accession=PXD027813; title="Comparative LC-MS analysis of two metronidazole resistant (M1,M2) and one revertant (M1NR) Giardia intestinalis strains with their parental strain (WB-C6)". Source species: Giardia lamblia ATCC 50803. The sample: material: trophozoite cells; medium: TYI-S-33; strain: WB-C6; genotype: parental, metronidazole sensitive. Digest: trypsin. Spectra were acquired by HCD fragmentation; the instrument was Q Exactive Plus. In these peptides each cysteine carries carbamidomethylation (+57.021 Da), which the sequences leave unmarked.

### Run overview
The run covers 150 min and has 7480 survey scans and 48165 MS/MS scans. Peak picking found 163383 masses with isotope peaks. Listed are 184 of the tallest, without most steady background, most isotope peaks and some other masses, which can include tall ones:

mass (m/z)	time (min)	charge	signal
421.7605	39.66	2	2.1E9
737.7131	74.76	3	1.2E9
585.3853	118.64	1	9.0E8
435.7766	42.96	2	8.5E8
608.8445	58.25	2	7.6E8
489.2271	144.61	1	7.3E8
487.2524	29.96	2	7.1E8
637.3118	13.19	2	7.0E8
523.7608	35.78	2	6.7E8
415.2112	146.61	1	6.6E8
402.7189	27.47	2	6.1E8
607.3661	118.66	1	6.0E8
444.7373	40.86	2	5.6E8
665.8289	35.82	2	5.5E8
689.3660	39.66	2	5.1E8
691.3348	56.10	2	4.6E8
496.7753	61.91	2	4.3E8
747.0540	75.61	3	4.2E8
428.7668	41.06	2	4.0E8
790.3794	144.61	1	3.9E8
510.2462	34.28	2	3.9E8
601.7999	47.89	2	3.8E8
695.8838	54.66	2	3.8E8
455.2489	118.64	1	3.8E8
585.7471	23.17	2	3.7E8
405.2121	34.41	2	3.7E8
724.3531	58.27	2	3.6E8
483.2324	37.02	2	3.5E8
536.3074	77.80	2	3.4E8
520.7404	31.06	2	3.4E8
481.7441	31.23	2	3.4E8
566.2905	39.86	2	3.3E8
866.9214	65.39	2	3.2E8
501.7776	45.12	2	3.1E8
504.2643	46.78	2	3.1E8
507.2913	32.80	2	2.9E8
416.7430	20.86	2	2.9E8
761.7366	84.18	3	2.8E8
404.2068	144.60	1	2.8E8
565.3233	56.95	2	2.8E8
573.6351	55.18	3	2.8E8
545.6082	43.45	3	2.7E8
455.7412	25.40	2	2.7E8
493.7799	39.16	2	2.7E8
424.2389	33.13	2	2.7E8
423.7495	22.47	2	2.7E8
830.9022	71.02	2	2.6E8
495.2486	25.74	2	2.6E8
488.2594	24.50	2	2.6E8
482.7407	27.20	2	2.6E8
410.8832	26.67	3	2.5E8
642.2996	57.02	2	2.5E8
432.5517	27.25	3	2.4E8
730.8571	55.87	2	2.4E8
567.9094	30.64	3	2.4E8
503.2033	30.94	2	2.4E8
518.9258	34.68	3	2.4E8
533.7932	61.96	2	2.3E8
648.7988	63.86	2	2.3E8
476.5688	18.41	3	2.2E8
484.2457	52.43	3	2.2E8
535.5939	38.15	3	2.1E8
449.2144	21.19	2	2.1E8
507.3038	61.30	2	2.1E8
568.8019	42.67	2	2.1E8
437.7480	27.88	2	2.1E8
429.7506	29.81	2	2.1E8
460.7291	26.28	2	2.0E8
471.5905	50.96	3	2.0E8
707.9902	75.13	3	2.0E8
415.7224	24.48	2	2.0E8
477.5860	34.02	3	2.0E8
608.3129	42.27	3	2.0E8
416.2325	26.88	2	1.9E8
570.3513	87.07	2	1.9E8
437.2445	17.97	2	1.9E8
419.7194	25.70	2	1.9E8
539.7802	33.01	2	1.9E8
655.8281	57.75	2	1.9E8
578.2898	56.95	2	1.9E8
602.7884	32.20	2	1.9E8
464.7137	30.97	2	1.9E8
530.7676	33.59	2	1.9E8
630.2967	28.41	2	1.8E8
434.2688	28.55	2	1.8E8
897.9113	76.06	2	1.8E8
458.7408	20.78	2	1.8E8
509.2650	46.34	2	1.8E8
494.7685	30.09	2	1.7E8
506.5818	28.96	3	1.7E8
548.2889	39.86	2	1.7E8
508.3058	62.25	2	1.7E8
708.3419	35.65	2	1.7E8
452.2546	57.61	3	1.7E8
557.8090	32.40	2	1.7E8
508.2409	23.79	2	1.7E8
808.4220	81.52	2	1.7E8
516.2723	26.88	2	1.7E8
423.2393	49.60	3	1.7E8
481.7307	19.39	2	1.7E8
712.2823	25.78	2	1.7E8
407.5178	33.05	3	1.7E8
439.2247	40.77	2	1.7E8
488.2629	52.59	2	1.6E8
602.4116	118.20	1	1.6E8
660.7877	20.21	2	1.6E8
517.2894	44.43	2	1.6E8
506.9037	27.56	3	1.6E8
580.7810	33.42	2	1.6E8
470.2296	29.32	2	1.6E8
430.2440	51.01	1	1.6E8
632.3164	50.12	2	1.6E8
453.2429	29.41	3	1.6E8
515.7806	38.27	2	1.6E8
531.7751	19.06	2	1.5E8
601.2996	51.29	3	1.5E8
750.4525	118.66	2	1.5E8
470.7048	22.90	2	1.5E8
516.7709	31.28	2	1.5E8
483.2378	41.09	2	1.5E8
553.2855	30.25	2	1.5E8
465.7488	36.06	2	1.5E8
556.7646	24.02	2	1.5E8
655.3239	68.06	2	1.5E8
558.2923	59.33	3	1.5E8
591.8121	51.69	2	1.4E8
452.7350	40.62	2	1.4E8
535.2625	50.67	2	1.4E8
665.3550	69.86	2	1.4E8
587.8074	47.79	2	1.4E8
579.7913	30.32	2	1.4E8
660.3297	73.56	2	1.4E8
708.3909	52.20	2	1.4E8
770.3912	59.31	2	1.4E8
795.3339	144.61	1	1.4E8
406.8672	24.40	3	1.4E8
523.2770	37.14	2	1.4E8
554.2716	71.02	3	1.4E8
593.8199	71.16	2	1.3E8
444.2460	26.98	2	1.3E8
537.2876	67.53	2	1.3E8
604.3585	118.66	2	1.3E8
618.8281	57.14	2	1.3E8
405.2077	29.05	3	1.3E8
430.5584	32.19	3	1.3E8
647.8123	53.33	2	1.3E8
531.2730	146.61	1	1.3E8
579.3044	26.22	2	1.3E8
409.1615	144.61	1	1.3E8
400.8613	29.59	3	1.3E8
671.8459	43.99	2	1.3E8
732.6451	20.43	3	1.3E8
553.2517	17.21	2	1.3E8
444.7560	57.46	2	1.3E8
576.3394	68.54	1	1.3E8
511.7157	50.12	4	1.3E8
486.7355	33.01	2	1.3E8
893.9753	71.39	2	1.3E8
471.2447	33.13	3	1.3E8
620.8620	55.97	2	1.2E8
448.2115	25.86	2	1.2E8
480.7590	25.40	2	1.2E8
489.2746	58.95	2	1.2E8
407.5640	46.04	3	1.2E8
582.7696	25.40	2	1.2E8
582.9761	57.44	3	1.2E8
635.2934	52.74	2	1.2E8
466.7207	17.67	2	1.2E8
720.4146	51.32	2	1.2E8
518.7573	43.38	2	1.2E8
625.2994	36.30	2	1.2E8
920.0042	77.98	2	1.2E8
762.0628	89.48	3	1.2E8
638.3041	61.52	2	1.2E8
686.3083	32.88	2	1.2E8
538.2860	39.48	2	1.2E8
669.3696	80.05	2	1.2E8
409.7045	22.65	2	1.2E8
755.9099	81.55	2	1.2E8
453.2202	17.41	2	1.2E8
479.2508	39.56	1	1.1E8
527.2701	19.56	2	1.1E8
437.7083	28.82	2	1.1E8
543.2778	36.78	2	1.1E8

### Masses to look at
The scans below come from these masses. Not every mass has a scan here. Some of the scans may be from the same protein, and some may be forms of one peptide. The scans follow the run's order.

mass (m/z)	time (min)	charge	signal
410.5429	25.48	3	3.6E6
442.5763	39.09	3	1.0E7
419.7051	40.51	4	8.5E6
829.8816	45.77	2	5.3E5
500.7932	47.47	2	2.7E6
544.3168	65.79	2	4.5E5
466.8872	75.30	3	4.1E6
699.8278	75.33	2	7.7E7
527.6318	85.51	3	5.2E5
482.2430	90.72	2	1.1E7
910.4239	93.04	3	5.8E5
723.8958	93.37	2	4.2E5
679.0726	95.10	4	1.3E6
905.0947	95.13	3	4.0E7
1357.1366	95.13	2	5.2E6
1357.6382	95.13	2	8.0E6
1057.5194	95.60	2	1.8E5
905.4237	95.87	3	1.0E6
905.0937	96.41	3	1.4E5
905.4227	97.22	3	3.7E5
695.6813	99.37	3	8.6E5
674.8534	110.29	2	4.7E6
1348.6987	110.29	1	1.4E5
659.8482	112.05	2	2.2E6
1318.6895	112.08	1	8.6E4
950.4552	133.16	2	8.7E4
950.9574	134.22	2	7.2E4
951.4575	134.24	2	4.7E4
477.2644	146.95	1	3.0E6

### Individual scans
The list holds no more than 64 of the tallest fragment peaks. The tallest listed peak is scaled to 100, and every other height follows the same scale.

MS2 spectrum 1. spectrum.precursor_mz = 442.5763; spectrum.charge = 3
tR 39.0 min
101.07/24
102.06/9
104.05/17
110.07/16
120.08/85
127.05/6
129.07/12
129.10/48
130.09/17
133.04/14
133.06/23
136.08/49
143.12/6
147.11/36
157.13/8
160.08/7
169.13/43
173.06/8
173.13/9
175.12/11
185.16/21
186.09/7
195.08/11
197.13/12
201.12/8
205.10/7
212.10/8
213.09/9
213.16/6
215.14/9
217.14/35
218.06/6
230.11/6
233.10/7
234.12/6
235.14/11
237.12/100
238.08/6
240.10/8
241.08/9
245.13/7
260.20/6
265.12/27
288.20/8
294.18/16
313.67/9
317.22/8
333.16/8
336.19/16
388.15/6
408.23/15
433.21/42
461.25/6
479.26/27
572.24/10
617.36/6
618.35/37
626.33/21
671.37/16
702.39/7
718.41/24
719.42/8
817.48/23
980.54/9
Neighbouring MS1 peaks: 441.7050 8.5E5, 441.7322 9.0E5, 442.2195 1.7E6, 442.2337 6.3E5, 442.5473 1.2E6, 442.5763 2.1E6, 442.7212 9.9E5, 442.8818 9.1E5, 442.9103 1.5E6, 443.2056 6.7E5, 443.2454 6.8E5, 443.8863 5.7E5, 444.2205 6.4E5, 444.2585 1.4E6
Candidate: IMTYVTNDKIK
Match confidence: 0.99
Alternative assignments: none
Source protein: a variant or close relative of Thioredoxin (GL50803_003910, A8B5E9)
Fragment assignments: 104.05 -> imm(M), 129.10 -> y1-H2O, 130.09 -> y1-NH3, 136.08 -> imm(Y), 147.11 -> y1, 217.14 -> a2, 245.13 -> b2, 260.20 -> y2, 617.36 -> y5, 718.41 -> y6, 817.48 -> y7, 980.54 -> y8

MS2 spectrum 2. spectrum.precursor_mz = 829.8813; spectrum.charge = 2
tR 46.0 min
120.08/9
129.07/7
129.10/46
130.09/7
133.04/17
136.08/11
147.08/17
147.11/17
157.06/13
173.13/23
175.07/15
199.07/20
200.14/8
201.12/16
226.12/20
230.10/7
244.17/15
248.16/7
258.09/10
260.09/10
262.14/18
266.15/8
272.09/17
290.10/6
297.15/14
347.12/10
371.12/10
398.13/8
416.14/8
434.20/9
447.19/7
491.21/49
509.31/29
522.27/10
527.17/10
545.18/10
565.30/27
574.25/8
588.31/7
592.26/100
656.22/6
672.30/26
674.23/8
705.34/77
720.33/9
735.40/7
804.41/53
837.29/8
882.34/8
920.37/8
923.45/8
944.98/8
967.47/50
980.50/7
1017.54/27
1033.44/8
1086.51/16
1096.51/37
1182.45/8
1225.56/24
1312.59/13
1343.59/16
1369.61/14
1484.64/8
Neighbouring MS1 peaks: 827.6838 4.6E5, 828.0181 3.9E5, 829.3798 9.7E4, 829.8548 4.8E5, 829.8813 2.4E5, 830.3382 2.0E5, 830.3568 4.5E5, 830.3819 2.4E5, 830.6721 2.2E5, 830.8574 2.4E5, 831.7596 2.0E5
Candidate: SLNPCYTEQPGYTK at M+1
Match confidence: 0.99
Alternative assignments: none
Source protein: Uncharacterized protein (GL50803_008049, A8B6L5)
Fragment assignments: 129.10 -> y1-H2O, 130.09 -> y1-NH3, 133.04 -> imm(C(cam)), 136.08 -> imm(Y), 147.11 -> y1, 173.13 -> a2, 201.12 -> b2, 248.16 -> y2, 297.15 -> b3-H2O, 565.30 -> y5, 672.30 -> y11 2+, 923.45 -> y8, 1086.51 -> y9, 1343.59 -> y11

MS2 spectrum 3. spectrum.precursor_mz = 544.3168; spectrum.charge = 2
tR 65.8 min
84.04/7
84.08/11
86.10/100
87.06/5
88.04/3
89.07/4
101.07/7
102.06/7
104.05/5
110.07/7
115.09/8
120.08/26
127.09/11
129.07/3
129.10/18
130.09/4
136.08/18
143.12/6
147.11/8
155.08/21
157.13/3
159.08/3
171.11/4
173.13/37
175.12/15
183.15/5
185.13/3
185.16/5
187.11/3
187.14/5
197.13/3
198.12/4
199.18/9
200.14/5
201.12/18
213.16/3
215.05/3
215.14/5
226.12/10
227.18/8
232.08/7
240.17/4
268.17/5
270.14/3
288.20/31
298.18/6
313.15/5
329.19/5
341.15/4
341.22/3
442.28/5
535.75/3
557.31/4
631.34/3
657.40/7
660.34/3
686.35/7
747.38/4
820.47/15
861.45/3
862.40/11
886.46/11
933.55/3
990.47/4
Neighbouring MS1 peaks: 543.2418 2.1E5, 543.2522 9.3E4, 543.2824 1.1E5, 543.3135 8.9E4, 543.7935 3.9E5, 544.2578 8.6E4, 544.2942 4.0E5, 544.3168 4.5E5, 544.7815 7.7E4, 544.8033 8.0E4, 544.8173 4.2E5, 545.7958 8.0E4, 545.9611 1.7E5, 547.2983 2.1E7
Candidate: GPIYQQLLR
Match confidence: 0.85
Alternative assignments: GPLYQQLLR (confidence 0.15)
Leucine and isoleucine cannot be told apart here.
Source protein: Uncharacterized protein (GL50803_008049, A8B6L5)
Fragment assignments, assuming the first: 84.04 -> imm(Q-NH3), 86.10 -> imm(L/I), 101.07 -> imm(Q), 127.09 -> a2, 136.08 -> imm(Y), 155.08 -> b2, 175.12 -> y1, 240.17 -> a3, 268.17 -> b3, 288.20 -> y2, 657.40 -> y5, 820.47 -> y6, 933.55 -> y7

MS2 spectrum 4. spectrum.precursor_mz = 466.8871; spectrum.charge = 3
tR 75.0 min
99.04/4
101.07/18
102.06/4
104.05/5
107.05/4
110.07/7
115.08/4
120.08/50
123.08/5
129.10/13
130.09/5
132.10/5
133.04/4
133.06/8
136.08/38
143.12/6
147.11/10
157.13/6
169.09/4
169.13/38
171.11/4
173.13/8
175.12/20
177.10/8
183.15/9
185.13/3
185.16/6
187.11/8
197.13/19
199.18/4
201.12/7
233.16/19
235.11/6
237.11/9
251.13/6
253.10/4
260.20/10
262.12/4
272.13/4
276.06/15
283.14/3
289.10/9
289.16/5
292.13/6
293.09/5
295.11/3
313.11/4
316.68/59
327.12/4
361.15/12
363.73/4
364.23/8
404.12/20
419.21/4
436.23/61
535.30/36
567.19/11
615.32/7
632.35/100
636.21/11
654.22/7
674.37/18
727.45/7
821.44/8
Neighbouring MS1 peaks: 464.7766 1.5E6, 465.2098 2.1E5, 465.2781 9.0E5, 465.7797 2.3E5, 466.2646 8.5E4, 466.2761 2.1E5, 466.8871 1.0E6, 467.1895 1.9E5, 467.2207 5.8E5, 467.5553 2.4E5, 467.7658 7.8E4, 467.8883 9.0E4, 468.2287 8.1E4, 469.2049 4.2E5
Candidate: DCQYSIPVFNR
Match confidence: 0.99
Alternative assignments: none
Source protein: Thioredoxin (GL50803_003910, A8B5E9)
Fragment assignments: 101.07 -> imm(Q), 120.08 -> imm(F), 133.04 -> imm(C(cam)), 136.08 -> imm(Y), 169.13 -> internal-PV-CO, 173.13 -> internal-SI-CO, 175.12 -> y1, 197.13 -> internal-PV, 201.12 -> internal-SI, 262.12 -> internal-FN, 272.13 -> y2-NH3, 276.06 -> b2, 289.10 -> internal-CQ, 289.16 -> y2, 292.13 -> internal-QY, 316.68 -> y5 2+, 404.12 -> b3, 419.21 -> y3-NH3, 436.23 -> y3, 535.30 -> y4, 567.19 -> b4, 615.32 -> y5-NH3, 632.35 -> y5, 636.21 -> b5-H2O, 654.22 -> b5

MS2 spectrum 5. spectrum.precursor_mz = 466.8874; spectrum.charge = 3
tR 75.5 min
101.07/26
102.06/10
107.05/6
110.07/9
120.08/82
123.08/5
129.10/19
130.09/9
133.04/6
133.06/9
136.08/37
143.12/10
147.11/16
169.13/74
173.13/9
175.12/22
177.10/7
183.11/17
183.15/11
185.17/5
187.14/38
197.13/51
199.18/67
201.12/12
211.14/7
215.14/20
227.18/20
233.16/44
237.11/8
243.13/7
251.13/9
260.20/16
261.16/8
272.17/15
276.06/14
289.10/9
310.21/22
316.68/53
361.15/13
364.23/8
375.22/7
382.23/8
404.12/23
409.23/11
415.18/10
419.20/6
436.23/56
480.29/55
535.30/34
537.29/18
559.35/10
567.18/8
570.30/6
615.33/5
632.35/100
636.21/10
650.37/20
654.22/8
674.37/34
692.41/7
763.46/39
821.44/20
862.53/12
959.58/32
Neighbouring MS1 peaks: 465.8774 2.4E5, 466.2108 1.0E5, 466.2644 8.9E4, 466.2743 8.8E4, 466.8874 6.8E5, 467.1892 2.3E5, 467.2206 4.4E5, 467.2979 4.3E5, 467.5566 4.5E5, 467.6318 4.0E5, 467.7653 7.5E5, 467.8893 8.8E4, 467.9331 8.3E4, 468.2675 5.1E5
Same precursor as scan 4. Shared peaks include that scan's b2, b3, b5, y1, y3, y4, y5 and y5 2+.
Candidate: DCQYSIPVFNR
Match confidence: 0.99
Alternative assignments: none
Source protein: Thioredoxin (GL50803_003910, A8B5E9)
Fragment assignments: 101.07 -> imm(Q), 120.08 -> imm(F), 133.04 -> imm(C(cam)), 136.08 -> imm(Y), 175.12 -> y1, 276.06 -> b2, 310.21 -> internal-IPV, 316.68 -> y5 2+, 404.12 -> b3, 419.20 -> y3-NH3, 436.23 -> y3, 535.30 -> y4, 615.33 -> y5-NH3, 632.35 -> y5, 636.21 -> b5-H2O, 654.22 -> b5
Probable co-eluting peptide: LFDALDLK, charge 2, m/z 467.77; its peaks: 147.11 -> y1, 260.20 -> y2, 261.16 -> b2, 375.22 -> y3, 559.35 -> y5, 674.37 -> y6, 821.44 -> y7

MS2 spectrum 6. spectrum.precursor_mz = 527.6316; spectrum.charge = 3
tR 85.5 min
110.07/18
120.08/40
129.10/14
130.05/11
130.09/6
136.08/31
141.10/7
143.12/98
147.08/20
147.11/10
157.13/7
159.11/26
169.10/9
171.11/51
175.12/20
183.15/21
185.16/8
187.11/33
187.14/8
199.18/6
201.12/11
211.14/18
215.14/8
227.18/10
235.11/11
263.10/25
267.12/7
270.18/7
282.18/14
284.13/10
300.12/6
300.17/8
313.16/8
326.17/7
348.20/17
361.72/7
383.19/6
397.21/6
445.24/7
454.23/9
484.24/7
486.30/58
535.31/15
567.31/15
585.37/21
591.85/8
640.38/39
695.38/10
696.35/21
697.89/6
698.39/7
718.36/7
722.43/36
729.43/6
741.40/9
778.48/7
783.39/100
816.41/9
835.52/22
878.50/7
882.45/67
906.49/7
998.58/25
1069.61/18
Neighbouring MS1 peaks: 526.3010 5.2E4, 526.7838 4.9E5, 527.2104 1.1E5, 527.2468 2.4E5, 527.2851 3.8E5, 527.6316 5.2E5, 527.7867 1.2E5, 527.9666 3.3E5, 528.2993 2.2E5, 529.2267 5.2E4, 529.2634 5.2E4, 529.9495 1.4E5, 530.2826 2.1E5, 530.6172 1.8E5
Candidate: VSDPLAYLHVPLTR
Match confidence: 0.99
Alternative assignments: none
Source protein: Uncharacterized protein (GL50803_008049, A8B6L5)
Fragment assignments: 110.07 -> imm(H), 136.08 -> imm(Y), 159.11 -> a2, 169.10 -> b2-H2O, 175.12 -> y1, 187.11 -> b2, 282.18 -> internal-PLA, 284.13 -> b3-H2O, 300.12 -> internal-SDP, 326.17 -> internal-DPL, 361.72 -> y6 2+, 397.21 -> internal-DPLA, 445.24 -> internal-PLAY, 486.30 -> y4, 535.31 -> y9 2+, 585.37 -> y5, 591.85 -> y10 2+, 640.38 -> y11 2+, 695.38 -> internal-PLAYLH, 697.89 -> y12 2+, 722.43 -> y6, 835.52 -> y7, 998.58 -> y8, 1069.61 -> y9

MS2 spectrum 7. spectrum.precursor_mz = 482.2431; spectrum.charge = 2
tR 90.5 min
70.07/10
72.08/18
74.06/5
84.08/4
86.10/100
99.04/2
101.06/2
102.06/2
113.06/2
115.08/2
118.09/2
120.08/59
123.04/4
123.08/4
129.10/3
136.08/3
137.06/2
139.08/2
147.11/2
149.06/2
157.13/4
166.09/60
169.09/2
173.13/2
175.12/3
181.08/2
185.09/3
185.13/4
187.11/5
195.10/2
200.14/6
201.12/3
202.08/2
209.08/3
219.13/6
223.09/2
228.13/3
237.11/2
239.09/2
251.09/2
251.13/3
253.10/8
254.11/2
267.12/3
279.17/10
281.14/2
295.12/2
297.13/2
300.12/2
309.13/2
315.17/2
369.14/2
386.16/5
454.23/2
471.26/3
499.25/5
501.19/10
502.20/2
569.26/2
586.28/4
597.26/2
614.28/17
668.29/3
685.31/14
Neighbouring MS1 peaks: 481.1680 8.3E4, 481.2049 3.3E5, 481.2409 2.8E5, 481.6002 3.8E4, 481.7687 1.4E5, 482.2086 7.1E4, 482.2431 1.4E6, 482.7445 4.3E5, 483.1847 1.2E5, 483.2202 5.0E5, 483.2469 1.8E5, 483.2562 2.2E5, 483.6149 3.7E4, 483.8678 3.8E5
Candidate: unidentified

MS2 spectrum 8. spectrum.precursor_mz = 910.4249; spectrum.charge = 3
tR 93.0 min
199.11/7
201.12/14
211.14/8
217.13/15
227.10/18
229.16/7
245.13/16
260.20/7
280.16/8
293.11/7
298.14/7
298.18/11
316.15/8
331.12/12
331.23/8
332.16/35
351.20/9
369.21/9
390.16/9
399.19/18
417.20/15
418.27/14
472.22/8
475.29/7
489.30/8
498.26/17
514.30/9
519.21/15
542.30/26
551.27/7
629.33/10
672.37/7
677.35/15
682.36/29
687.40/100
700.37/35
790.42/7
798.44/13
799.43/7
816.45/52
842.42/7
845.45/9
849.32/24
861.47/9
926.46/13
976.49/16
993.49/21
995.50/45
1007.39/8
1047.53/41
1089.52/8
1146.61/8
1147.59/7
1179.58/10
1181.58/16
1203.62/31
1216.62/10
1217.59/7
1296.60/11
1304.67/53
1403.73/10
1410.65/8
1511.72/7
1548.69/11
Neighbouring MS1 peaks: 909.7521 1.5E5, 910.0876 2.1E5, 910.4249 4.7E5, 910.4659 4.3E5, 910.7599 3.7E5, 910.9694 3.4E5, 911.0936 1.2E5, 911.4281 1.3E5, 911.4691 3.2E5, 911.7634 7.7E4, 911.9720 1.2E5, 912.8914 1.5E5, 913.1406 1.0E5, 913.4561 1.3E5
Candidate: no reliable match

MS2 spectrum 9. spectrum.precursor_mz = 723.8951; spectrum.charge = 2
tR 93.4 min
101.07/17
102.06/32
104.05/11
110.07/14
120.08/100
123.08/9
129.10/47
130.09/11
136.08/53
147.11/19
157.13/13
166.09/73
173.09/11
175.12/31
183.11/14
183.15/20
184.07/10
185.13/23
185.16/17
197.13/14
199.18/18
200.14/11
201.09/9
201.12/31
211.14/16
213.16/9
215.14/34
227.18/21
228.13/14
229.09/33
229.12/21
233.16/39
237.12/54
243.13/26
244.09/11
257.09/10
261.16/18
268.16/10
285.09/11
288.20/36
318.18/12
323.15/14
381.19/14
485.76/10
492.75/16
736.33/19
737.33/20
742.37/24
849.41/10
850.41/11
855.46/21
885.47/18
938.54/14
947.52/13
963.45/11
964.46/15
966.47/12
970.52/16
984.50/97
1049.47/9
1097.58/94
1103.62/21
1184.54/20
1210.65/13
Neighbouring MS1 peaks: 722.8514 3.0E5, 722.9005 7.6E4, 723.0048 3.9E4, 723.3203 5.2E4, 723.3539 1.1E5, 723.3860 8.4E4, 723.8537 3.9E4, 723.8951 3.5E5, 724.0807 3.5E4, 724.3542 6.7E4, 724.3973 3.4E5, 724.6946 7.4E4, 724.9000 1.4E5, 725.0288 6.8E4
Candidate: KINEAGELELIAF
Match confidence: 0.99
Alternative assignments: none
Source protein: Thioredoxin (GL50803_003910, A8B5E9)
Fragment assignments: 102.06 -> imm(E), 120.08 -> imm(F), 166.09 -> y1, 237.12 -> y2, 492.75 -> b9 2+, 742.37 -> b7, 855.46 -> b8, 984.50 -> b9, 1097.58 -> b10

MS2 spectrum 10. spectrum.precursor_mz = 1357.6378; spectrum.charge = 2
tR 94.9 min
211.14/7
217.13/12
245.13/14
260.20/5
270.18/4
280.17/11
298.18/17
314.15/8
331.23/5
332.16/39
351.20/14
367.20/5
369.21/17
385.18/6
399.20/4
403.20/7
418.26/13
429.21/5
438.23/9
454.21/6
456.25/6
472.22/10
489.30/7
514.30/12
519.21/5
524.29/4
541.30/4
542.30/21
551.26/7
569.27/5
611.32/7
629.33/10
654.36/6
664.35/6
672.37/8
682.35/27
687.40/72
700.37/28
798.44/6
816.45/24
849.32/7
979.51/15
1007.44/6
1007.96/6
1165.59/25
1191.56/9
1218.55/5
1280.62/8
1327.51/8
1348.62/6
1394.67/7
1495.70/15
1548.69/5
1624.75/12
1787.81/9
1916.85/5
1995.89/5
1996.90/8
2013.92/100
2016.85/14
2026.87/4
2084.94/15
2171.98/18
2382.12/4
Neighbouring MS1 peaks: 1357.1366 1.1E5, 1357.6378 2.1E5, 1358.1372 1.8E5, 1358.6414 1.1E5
Candidate: PFSPISAPEYETNDWYEPTASALK at M+1
Match confidence: 0.99
Alternative assignments: none
Source protein: Thioredoxin (GL50803_003910, A8B5E9)
Fragment assignments: 211.14 -> internal-PI, 217.13 -> a2, 245.13 -> b2, 260.20 -> y2, 280.17 -> internal-SPI-H2O, 298.18 -> internal-SPI, 314.15 -> b3-H2O, 331.23 -> y3, 332.16 -> b3, 369.21 -> internal-PISA, 418.26 -> y4, 429.21 -> b4, 489.30 -> y5, 514.30 -> a5, 519.21 -> internal-PEYE, 524.29 -> b5-H2O, 541.30 -> internal-PTASAL, 542.30 -> b5, 611.32 -> b6-H2O, 629.33 -> b6, 672.37 -> a7, 682.35 -> b7-H2O, 687.40 -> y7, 700.37 -> b7, 798.44 -> y8-H2O, 816.45 -> y8, 979.51 -> y9, 1165.59 -> y10, 1191.56 -> y21 2+, 1280.62 -> y11, 1348.62 -> prec-NH3 2+, 1495.70 -> y13, 1548.69 -> b14, 1624.75 -> y14, 1787.81 -> y15, 1916.85 -> y16, 1995.89 -> y17-H2O, 1996.90 -> y17-H2O isotope, 2013.92 -> y17, 2026.87 -> b17, 2084.94 -> y18, 2171.98 -> y19, 2382.12 -> y21

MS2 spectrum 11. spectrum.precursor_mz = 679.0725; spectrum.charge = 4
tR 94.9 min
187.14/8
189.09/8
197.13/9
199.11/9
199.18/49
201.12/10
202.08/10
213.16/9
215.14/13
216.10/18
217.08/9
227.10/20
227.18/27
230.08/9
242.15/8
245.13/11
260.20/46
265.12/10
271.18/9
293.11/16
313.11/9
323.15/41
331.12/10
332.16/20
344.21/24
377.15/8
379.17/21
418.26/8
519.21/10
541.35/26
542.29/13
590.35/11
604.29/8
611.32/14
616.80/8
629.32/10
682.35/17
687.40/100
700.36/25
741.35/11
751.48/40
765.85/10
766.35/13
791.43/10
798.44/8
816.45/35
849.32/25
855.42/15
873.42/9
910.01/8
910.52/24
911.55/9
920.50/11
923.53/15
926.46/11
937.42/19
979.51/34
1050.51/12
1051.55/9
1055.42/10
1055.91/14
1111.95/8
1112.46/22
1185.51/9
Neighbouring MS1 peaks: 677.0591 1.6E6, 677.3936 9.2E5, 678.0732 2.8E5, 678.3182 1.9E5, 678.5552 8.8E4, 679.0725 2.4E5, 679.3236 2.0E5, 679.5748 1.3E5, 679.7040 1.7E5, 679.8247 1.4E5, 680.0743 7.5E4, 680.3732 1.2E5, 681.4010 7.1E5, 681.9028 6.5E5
Candidate: PFSPISAPEYETNDWYEPTASALK
Match confidence: 0.99
Alternative assignments: none
Source protein: Thioredoxin (GL50803_003910, A8B5E9)
Fragment assignments: 201.12 -> y4-NH3 2+, 245.13 -> b2, 260.20 -> y2, 313.11 -> internal-TND-H2O, 331.12 -> internal-TND, 332.16 -> b3, 344.21 -> y7 2+, 418.26 -> y4, 519.21 -> internal-PEYE, 542.29 -> b5, 590.35 -> y6, 611.32 -> b6-H2O, 629.32 -> b6, 682.35 -> b7-H2O, 687.40 -> y7, 700.36 -> b7, 798.44 -> y8-H2O, 816.45 -> y8, 926.46 -> b9, 979.51 -> y9

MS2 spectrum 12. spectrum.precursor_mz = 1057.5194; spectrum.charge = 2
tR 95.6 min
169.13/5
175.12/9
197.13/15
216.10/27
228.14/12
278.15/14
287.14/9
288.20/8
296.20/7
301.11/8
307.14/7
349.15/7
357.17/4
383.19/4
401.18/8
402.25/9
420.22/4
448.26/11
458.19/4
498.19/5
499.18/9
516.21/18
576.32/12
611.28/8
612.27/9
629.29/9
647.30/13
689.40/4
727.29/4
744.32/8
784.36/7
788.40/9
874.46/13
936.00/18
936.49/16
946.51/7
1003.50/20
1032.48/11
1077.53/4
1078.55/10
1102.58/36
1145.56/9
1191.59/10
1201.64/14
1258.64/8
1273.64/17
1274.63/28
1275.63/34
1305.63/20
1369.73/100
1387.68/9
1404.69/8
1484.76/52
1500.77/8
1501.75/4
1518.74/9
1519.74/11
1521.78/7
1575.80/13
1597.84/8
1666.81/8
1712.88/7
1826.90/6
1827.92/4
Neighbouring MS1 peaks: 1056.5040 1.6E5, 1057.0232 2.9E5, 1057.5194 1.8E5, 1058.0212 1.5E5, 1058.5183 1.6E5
Candidate: INEAGELELITFHGPWCK
Match confidence: 0.90
Alternative assignments: none
Source protein: a variant or close relative of Thioredoxin (GL50803_003910, A8B5E9)
Fragment assignments: 228.14 -> b2, 307.14 -> y2, 357.17 -> b3, 647.30 -> y5, 784.36 -> y6, 1032.48 -> y8, 1145.56 -> y9, 1258.64 -> y10, 1387.68 -> y11, 1500.77 -> y12
Probable co-eluting peptide: NTANDIDPAVVESLQEELR, charge 2, m/z 1057.02; its peaks: 175.12 -> y1, 216.10 -> b2, 287.14 -> b3, 288.20 -> y2, 401.18 -> b4, 516.21 -> b5, 629.29 -> b6, 874.46 -> y7, 1003.50 -> y8, 1102.58 -> y9, 1201.64 -> y10, 1369.73 -> y12, 1484.76 -> y13, 1597.84 -> y14

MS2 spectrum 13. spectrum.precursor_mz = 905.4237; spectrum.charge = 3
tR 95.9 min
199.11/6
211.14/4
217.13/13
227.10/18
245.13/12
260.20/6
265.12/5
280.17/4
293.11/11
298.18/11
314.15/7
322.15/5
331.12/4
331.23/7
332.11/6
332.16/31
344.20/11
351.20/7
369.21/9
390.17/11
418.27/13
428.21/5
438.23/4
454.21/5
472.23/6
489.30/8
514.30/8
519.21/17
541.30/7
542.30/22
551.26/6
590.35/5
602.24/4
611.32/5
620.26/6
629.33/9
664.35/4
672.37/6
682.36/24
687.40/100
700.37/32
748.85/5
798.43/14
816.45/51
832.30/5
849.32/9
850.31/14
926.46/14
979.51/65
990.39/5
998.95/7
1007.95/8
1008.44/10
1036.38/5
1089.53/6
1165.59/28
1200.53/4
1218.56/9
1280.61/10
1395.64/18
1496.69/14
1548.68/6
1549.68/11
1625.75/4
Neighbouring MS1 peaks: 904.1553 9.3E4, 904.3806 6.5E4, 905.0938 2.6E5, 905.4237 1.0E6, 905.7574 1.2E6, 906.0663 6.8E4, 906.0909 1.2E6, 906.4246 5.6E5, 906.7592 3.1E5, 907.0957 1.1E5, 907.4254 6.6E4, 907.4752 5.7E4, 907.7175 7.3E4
Relative to scan 11, the neutral mass is about 0.99 Da heavier. The peaks in common include that scan's b9, y2, y4, y6, y7, y7 2+, y8 and y9.
Candidate: PFSPISAPEYETN(+0.98)DWYEPTASALK
Match confidence: 0.99
Alternative assignments: none
Source protein: Thioredoxin (GL50803_003910, A8B5E9)
Fragment assignments: 199.11 -> internal-PT, 211.14 -> internal-PI, 217.13 -> a2, 227.10 -> internal-PE, 245.13 -> b2, 260.20 -> y2, 265.12 -> internal-EY-CO, 280.17 -> internal-SPI-H2O, 293.11 -> internal-EY, 298.18 -> internal-SPI, 314.15 -> b3-H2O, 331.23 -> y3, 332.11 -> internal-TN(+0.98)D, 332.16 -> b3, 344.20 -> y7 2+, 369.21 -> internal-PISA, 390.17 -> internal-PEY, 418.27 -> y4, 489.30 -> y5, 514.30 -> a5, 519.21 -> internal-PEYE, 541.30 -> internal-PTASAL, 542.30 -> b5, 590.35 -> y6, 611.32 -> b6-H2O, 620.26 -> internal-PEYET, 629.33 -> b6, 672.37 -> a7, 682.36 -> b7-H2O, 687.40 -> y7, 700.37 -> b7, 748.85 -> y13 2+, 798.43 -> y8-H2O, 816.45 -> y8, 926.46 -> b9, 979.51 -> y9, 998.95 -> y17-H2O 2+, 1007.95 -> y17 2+, 1089.53 -> b10, 1165.59 -> y10, 1218.56 -> b11, 1280.61 -> y11, 1395.64 -> y12, 1496.69 -> y13, 1549.68 -> b14

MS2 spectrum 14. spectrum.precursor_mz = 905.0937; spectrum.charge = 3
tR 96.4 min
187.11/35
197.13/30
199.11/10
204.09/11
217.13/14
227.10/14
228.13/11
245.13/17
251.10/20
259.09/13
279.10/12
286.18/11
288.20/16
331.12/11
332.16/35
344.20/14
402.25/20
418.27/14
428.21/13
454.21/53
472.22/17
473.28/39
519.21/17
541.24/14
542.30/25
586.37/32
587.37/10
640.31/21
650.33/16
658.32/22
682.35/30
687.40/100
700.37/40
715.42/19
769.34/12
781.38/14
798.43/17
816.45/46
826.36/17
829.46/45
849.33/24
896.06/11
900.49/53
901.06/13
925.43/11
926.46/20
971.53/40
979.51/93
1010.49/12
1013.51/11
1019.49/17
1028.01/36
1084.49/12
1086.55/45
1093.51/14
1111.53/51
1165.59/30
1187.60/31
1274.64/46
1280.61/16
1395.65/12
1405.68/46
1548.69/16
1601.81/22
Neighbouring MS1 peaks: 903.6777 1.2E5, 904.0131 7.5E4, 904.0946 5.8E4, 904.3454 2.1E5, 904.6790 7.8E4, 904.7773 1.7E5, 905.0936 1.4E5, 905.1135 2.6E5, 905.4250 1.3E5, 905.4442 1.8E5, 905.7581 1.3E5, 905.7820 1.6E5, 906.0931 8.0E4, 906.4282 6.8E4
Same neutral mass as scan 11, at another charge. Shared peaks include scan 11's b5, b7, b9, y4, y7, y7 2+, y8 and y9.
Candidate: PFSPISAPEYETNDWYEPTASALK
Match confidence: 0.90
Alternative assignments: none
Source protein: Thioredoxin (GL50803_003910, A8B5E9)
Fragment assignments: 217.13 -> a2, 245.13 -> b2, 331.12 -> internal-TND, 332.16 -> b3, 344.20 -> y7 2+, 418.27 -> y4, 428.21 -> internal-PTASA, 519.21 -> internal-PEYE, 542.30 -> b5, 682.35 -> b7-H2O, 687.40 -> y7, 700.37 -> b7, 798.43 -> y8-H2O, 816.45 -> y8, 926.46 -> b9, 979.51 -> y9, 1165.59 -> y10, 1280.61 -> y11, 1548.69 -> b14

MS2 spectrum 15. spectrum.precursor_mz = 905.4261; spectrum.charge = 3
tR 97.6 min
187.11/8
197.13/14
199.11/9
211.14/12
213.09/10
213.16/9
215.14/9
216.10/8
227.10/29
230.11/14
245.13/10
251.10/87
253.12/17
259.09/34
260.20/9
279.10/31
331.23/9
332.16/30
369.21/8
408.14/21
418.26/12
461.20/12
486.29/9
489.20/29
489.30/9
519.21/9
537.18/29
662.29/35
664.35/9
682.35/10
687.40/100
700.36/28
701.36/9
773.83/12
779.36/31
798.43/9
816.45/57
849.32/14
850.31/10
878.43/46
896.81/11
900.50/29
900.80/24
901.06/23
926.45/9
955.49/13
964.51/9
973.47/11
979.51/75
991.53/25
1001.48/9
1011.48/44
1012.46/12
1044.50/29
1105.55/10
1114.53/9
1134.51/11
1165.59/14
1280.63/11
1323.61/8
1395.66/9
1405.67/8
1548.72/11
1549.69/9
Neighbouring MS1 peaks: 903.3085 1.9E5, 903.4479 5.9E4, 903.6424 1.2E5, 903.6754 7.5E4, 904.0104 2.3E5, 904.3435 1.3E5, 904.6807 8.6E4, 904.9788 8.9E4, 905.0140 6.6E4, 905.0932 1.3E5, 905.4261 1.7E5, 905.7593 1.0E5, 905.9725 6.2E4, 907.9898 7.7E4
Candidate: PFSPISAPEYETNDWYEPTASALK at M+1
Match confidence: 0.80
Alternative assignments: PFSPISAPEYETN(+0.98)DWYEPTASALK (confidence 0.10)
The extra dalton could be deamidation or an isotope peak.
Source protein: Thioredoxin (GL50803_003910, A8B5E9)
Fragment assignments, assuming the first: 230.11 -> internal-ASA, 245.13 -> b2, 260.20 -> y2, 331.23 -> y3, 332.16 -> b3, 369.21 -> internal-PISA, 418.26 -> y4, 461.20 -> internal-APEY, 489.30 -> y5, 519.21 -> internal-PEYE, 682.35 -> b7-H2O, 687.40 -> y7, 700.36 -> b7, 798.43 -> y8-H2O, 816.45 -> y8, 926.45 -> b9, 979.51 -> y9, 1134.51 -> y20-NH3 2+, 1165.59 -> y10, 1280.63 -> y11

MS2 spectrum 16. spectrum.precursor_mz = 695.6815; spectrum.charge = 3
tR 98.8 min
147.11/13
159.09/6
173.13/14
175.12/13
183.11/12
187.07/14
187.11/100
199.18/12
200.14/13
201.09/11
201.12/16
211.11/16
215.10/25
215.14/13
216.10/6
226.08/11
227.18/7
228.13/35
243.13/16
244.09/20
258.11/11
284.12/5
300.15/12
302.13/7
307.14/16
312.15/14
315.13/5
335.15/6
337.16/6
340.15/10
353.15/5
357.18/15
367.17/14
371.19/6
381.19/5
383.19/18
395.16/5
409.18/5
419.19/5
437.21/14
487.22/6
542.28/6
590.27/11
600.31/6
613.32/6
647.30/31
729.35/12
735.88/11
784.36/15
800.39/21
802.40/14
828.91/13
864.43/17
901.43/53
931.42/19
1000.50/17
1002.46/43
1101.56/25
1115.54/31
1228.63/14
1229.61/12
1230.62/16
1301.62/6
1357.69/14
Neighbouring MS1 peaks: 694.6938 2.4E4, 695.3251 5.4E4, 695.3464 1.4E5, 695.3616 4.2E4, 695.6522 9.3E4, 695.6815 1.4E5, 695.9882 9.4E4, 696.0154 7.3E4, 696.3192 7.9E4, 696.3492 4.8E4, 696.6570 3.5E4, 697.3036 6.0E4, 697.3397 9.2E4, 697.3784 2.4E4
Candidate: INEAGELELIAFHGPWCK at M+1
Match confidence: 0.99
Alternative assignments: none
Source protein: Thioredoxin (GL50803_003910, A8B5E9)
Fragment assignments: 147.11 -> y1, 159.09 -> imm(W), 200.14 -> a2, 211.11 -> b2-NH3, 228.13 -> b2, 258.11 -> internal-EAG, 300.15 -> internal-GEL, 307.14 -> y2, 315.13 -> internal-NEA, 340.15 -> b3-NH3, 357.18 -> b3, 371.19 -> internal-AGEL, 590.27 -> y4, 647.30 -> y5, 735.88 -> y12 2+, 784.36 -> y6, 828.91 -> y14 2+, 864.43 -> y15 2+, 931.42 -> y7, 1002.46 -> y8, 1115.54 -> y9, 1228.63 -> y10

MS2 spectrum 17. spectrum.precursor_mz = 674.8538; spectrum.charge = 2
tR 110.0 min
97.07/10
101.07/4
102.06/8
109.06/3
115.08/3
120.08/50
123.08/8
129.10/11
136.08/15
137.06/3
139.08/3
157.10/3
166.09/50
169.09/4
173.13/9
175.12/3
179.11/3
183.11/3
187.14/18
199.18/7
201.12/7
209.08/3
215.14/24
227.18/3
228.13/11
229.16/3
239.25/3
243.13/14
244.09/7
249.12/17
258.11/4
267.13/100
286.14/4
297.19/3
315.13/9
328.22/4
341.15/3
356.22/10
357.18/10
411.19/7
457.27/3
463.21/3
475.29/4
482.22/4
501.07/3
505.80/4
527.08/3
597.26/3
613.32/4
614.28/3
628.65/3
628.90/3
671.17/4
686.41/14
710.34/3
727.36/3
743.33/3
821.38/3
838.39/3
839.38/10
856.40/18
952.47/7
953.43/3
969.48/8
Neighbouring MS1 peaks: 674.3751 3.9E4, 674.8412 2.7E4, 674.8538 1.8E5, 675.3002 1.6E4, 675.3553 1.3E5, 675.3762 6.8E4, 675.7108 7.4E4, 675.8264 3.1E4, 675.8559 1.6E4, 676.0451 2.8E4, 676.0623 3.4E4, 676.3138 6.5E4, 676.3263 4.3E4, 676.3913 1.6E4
Candidate: INEAGELELITF
Match confidence: 0.99
Alternative assignments: none
Source protein: a variant or close relative of Thioredoxin (GL50803_003910, A8B5E9)
Fragment assignments: 102.06 -> imm(E), 120.08 -> imm(F), 166.09 -> y1, 187.14 -> internal-IT-CO, 199.18 -> internal-LI-CO, 215.14 -> internal-IT, 227.18 -> internal-LI, 228.13 -> b2, 243.13 -> internal-EL, 244.09 -> internal-NE, 249.12 -> y2-H2O, 258.11 -> internal-EAG, 267.13 -> y2, 315.13 -> internal-NEA, 328.22 -> internal-LIT, 356.22 -> internal-LEL, 357.18 -> b3, 411.19 -> b4-NH3, 457.27 -> internal-ELIT, 475.29 -> y4-H2O, 597.26 -> b6-NH3, 614.28 -> b6, 710.34 -> b7-NH3, 727.36 -> b7, 838.39 -> b8-H2O, 839.38 -> b8-NH3, 856.40 -> b8, 952.47 -> b9-NH3, 969.48 -> b9

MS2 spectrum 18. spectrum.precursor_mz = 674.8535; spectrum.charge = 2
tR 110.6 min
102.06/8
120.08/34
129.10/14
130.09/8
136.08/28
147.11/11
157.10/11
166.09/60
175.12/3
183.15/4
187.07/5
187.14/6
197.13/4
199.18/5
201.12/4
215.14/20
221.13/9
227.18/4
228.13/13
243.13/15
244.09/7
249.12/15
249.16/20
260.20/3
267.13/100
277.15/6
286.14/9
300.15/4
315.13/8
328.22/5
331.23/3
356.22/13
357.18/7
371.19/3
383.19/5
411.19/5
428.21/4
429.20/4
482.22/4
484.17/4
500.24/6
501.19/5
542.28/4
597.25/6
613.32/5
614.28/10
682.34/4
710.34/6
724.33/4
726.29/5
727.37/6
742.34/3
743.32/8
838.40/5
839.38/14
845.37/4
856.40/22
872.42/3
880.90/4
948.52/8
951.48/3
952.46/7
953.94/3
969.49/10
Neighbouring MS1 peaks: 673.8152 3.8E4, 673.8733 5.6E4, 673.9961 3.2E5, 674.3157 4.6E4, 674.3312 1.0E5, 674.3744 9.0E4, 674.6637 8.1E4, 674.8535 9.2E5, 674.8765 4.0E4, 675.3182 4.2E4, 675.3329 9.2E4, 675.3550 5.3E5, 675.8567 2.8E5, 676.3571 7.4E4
Same precursor as scan 17. Shared peaks include scan 17's b2, b3, b6, b8, b9, y1 and y2.
Candidate: INEAGELELITF
Match confidence: 0.98
Alternative assignments: none
Source protein: a variant or close relative of Thioredoxin (GL50803_003910, A8B5E9)
Fragment assignments: 102.06 -> imm(E), 120.08 -> imm(F), 166.09 -> y1, 187.07 -> internal-GE, 187.14 -> internal-IT-CO, 197.13 -> internal-IT-H2O, 199.18 -> internal-LI-CO, 215.14 -> internal-IT, 227.18 -> internal-LI, 228.13 -> b2, 243.13 -> internal-EL, 244.09 -> internal-NE, 249.12 -> y2-H2O, 267.13 -> y2, 300.15 -> internal-GEL, 315.13 -> internal-NEA, 328.22 -> internal-LIT, 356.22 -> internal-LEL, 357.18 -> b3, 371.19 -> internal-AGEL, 411.19 -> b4-NH3, 428.21 -> b4, 429.20 -> internal-GELE, 597.25 -> b6-NH3, 614.28 -> b6, 710.34 -> b7-NH3, 838.40 -> b8-H2O, 839.38 -> b8-NH3, 856.40 -> b8, 951.48 -> b9-H2O, 952.46 -> b9-NH3, 969.49 -> b9

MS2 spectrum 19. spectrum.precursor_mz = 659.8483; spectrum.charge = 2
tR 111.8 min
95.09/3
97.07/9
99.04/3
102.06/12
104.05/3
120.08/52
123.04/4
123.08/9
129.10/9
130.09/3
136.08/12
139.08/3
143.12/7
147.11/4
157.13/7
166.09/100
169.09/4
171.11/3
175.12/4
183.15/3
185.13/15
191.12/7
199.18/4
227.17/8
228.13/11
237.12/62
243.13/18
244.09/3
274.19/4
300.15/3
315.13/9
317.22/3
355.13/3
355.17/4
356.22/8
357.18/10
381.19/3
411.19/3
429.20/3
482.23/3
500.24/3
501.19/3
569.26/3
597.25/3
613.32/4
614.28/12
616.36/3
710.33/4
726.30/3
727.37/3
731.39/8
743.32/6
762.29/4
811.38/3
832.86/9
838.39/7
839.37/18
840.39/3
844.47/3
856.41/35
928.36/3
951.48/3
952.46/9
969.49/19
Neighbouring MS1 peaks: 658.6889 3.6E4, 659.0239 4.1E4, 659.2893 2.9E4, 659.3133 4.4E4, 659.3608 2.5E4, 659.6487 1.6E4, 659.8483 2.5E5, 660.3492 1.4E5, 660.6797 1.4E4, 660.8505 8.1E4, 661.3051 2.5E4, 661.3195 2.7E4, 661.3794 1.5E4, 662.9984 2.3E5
Against scan 9, the neutral mass is about 128.09 Da lighter. Recurring here: that scan's y1 and y2. Moved by the same mass: scan 9's b7 to 614.28 (b6 here), b8 to 727.37 (b7 here), b9 to 856.41 (b8 here), b10 to 969.49 (b9 here).
Candidate: INEAGELELIAF
Match confidence: 0.99
Alternative assignments: none
Source protein: Thioredoxin (GL50803_003910, A8B5E9)
Fragment assignments: 102.06 -> imm(E), 120.08 -> imm(F), 157.13 -> internal-IA-CO, 166.09 -> y1, 185.13 -> internal-IA, 199.18 -> internal-LI-CO, 227.17 -> internal-LI, 228.13 -> b2, 237.12 -> y2, 243.13 -> internal-EL, 244.09 -> internal-NE, 300.15 -> internal-GEL, 315.13 -> internal-NEA, 356.22 -> internal-LEL, 357.18 -> b3, 411.19 -> b4-NH3, 597.25 -> b6-NH3, 614.28 -> b6, 710.33 -> b7-NH3, 727.37 -> b7, 838.39 -> b8-H2O, 839.37 -> b8-NH3, 856.41 -> b8, 951.48 -> b9-H2O, 952.46 -> b9-NH3, 969.49 -> b9

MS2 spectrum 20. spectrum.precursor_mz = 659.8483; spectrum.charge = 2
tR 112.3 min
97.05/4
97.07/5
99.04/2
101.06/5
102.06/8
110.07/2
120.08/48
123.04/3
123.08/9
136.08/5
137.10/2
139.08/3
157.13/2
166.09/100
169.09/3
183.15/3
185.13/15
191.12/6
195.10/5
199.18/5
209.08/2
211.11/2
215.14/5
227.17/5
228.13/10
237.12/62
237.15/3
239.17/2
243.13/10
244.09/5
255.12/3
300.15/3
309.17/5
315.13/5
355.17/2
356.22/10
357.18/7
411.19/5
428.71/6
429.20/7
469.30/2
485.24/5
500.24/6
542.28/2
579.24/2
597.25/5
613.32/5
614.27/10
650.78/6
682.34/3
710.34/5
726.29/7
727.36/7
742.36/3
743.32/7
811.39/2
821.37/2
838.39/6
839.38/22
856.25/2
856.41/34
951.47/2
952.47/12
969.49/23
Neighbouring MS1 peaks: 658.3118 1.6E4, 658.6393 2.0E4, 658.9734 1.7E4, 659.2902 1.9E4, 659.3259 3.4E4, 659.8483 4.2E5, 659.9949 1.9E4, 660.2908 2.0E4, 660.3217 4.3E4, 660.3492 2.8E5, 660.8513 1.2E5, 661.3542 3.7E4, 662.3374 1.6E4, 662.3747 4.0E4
The same precursor as scan 19. The peaks in common include that scan's b2, b3, b6, b7, b8, b9, y1 and y2.
Candidate: INEAGELELIAF
Match confidence: 0.99
Alternative assignments: none
Source protein: Thioredoxin (GL50803_003910, A8B5E9)
Fragment assignments: 102.06 -> imm(E), 120.08 -> imm(F), 157.13 -> internal-IA-CO, 166.09 -> y1, 185.13 -> internal-IA, 199.18 -> internal-LI-CO, 211.11 -> b2-NH3, 215.14 -> internal-EL-CO, 227.17 -> internal-LI, 228.13 -> b2, 237.12 -> y2, 243.13 -> internal-EL, 244.09 -> internal-NE, 300.15 -> internal-GEL, 315.13 -> internal-NEA, 356.22 -> internal-LEL, 357.18 -> b3, 411.19 -> b4-NH3, 469.30 -> internal-LELI, 597.25 -> b6-NH3, 614.27 -> b6, 710.34 -> b7-NH3, 727.36 -> b7, 838.39 -> b8-H2O, 839.38 -> b8-NH3, 856.41 -> b8, 951.47 -> b9-H2O, 952.47 -> b9-NH3, 969.49 -> b9

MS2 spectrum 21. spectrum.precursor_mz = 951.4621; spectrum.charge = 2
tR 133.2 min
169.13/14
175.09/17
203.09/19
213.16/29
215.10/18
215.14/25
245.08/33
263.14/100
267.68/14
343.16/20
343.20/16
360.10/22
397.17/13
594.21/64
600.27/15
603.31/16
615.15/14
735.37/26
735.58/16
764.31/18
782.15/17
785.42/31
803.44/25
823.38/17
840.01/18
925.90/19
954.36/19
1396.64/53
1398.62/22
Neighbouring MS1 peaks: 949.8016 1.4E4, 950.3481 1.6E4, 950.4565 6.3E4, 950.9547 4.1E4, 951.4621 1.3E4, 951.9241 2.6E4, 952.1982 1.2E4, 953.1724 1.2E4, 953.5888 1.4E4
Candidate: IVENFTVSFDEDVAAML at M+2
Match confidence: 0.85
Alternative assignments: none
Source protein: a variant or close relative of Thioredoxin (GL50803_003910, A8B5E9)
Fragment assignments: 213.16 -> b2, 263.14 -> y2, 343.16 -> internal-VEN, 360.10 -> internal-DED, 603.31 -> b5, 785.42 -> b7-H2O, 803.44 -> b7, 1396.64 -> b12

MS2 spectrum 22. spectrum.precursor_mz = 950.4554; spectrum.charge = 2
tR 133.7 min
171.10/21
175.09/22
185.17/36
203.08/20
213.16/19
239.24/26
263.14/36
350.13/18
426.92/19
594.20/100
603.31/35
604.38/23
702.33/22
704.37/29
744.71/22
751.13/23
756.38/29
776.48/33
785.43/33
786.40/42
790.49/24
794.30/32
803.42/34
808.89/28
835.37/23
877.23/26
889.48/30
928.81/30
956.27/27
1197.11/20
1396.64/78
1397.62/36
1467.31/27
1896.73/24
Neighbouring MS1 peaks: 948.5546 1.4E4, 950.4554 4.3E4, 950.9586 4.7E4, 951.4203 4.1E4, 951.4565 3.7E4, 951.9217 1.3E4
Candidate: IVENFTVSFDEDVAAML
Match confidence: 0.90
Alternative assignments: none
Source protein: a variant or close relative of Thioredoxin (GL50803_003910, A8B5E9)
Fragment assignments: 185.17 -> a2, 213.16 -> b2, 263.14 -> y2, 350.13 -> internal-SFD, 603.31 -> b5, 704.37 -> b6, 785.43 -> b7-H2O, 786.40 -> b7-NH3, 803.42 -> b7, 1396.64 -> b12

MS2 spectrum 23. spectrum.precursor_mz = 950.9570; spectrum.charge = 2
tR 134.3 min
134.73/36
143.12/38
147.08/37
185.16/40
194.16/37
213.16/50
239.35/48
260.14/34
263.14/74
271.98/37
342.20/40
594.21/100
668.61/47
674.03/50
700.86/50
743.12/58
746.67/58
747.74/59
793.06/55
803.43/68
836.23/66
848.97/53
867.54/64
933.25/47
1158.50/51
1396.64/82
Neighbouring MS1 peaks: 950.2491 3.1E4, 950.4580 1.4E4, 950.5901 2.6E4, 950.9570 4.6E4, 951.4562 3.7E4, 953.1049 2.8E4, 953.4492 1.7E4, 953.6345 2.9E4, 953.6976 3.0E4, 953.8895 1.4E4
Candidate: IVENFTVSFDEDVAAML at M+1
Match confidence: 0.85
Alternative assignments: none
Source protein: a variant or close relative of Thioredoxin (GL50803_003910, A8B5E9)
Fragment assignments: 185.16 -> a2, 213.16 -> b2, 263.14 -> y2, 342.20 -> b3, 803.43 -> b7, 1396.64 -> b12

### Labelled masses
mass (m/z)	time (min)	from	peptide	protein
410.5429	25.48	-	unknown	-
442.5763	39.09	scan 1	IMTYVTNDKIK	a variant or close relative of Thioredoxin (A8B5E9)
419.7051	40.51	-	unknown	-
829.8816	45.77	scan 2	SLNPCYTEQPGYTK at M+1	Uncharacterized protein (A8B6L5)
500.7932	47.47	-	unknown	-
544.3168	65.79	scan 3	GPIYQQLLR	Uncharacterized protein (A8B6L5)
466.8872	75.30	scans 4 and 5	DCQYSIPVFNR	Thioredoxin (A8B5E9)
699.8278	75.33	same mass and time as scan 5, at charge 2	DCQYSIPVFNR	Thioredoxin (A8B5E9)
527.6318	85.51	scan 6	VSDPLAYLHVPLTR	Uncharacterized protein (A8B6L5)
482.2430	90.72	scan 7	unknown	-
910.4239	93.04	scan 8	unknown	-
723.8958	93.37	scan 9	KINEAGELELIAF	Thioredoxin (A8B5E9)
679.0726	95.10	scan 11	PFSPISAPEYETNDWYEPTASALK	Thioredoxin (A8B5E9)
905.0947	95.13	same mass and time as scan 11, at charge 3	PFSPISAPEYETNDWYEPTASALK	Thioredoxin (A8B5E9)
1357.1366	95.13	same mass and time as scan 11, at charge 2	PFSPISAPEYETNDWYEPTASALK	Thioredoxin (A8B5E9)
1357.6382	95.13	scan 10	PFSPISAPEYETNDWYEPTASALK at M+1	Thioredoxin (A8B5E9)
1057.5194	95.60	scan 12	INEAGELELITFHGPWCK	a variant or close relative of Thioredoxin (A8B5E9)
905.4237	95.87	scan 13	PFSPISAPEYETN(+0.98)DWYEPTASALK	Thioredoxin (A8B5E9)
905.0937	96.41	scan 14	PFSPISAPEYETNDWYEPTASALK	Thioredoxin (A8B5E9)
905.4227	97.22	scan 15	PFSPISAPEYETNDWYEPTASALK at M+1 (uncertain)	Thioredoxin (A8B5E9)
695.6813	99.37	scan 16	INEAGELELIAFHGPWCK at M+1	Thioredoxin (A8B5E9)
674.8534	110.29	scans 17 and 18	INEAGELELITF	a variant or close relative of Thioredoxin (A8B5E9)
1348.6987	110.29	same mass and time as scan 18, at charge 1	INEAGELELITF	a variant or close relative of Thioredoxin (A8B5E9)
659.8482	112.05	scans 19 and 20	INEAGELELIAF	Thioredoxin (A8B5E9)
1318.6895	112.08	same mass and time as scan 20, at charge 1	INEAGELELIAF	Thioredoxin (A8B5E9)
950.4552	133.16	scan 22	IVENFTVSFDEDVAAML	a variant or close relative of Thioredoxin (A8B5E9)
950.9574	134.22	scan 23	IVENFTVSFDEDVAAML at M+1	a variant or close relative of Thioredoxin (A8B5E9)
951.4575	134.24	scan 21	IVENFTVSFDEDVAAML at M+2	a variant or close relative of Thioredoxin (A8B5E9)
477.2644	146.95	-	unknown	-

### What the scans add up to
- Scans 1, 4, 5, 9, 10, 11, 12, 13, 14, 15, 16, 17, 18, 19, 20, 21, 22 and 23: 9 peptides of Thioredoxin (GL50803_003910, A8B5E9) or of its close relatives.
- Scans 2, 3 and 6: 3 peptides of Uncharacterized protein (GL50803_008049, A8B6L5). These scans cover residues 289-297, 349-362 and 423-436 of its 498 residues.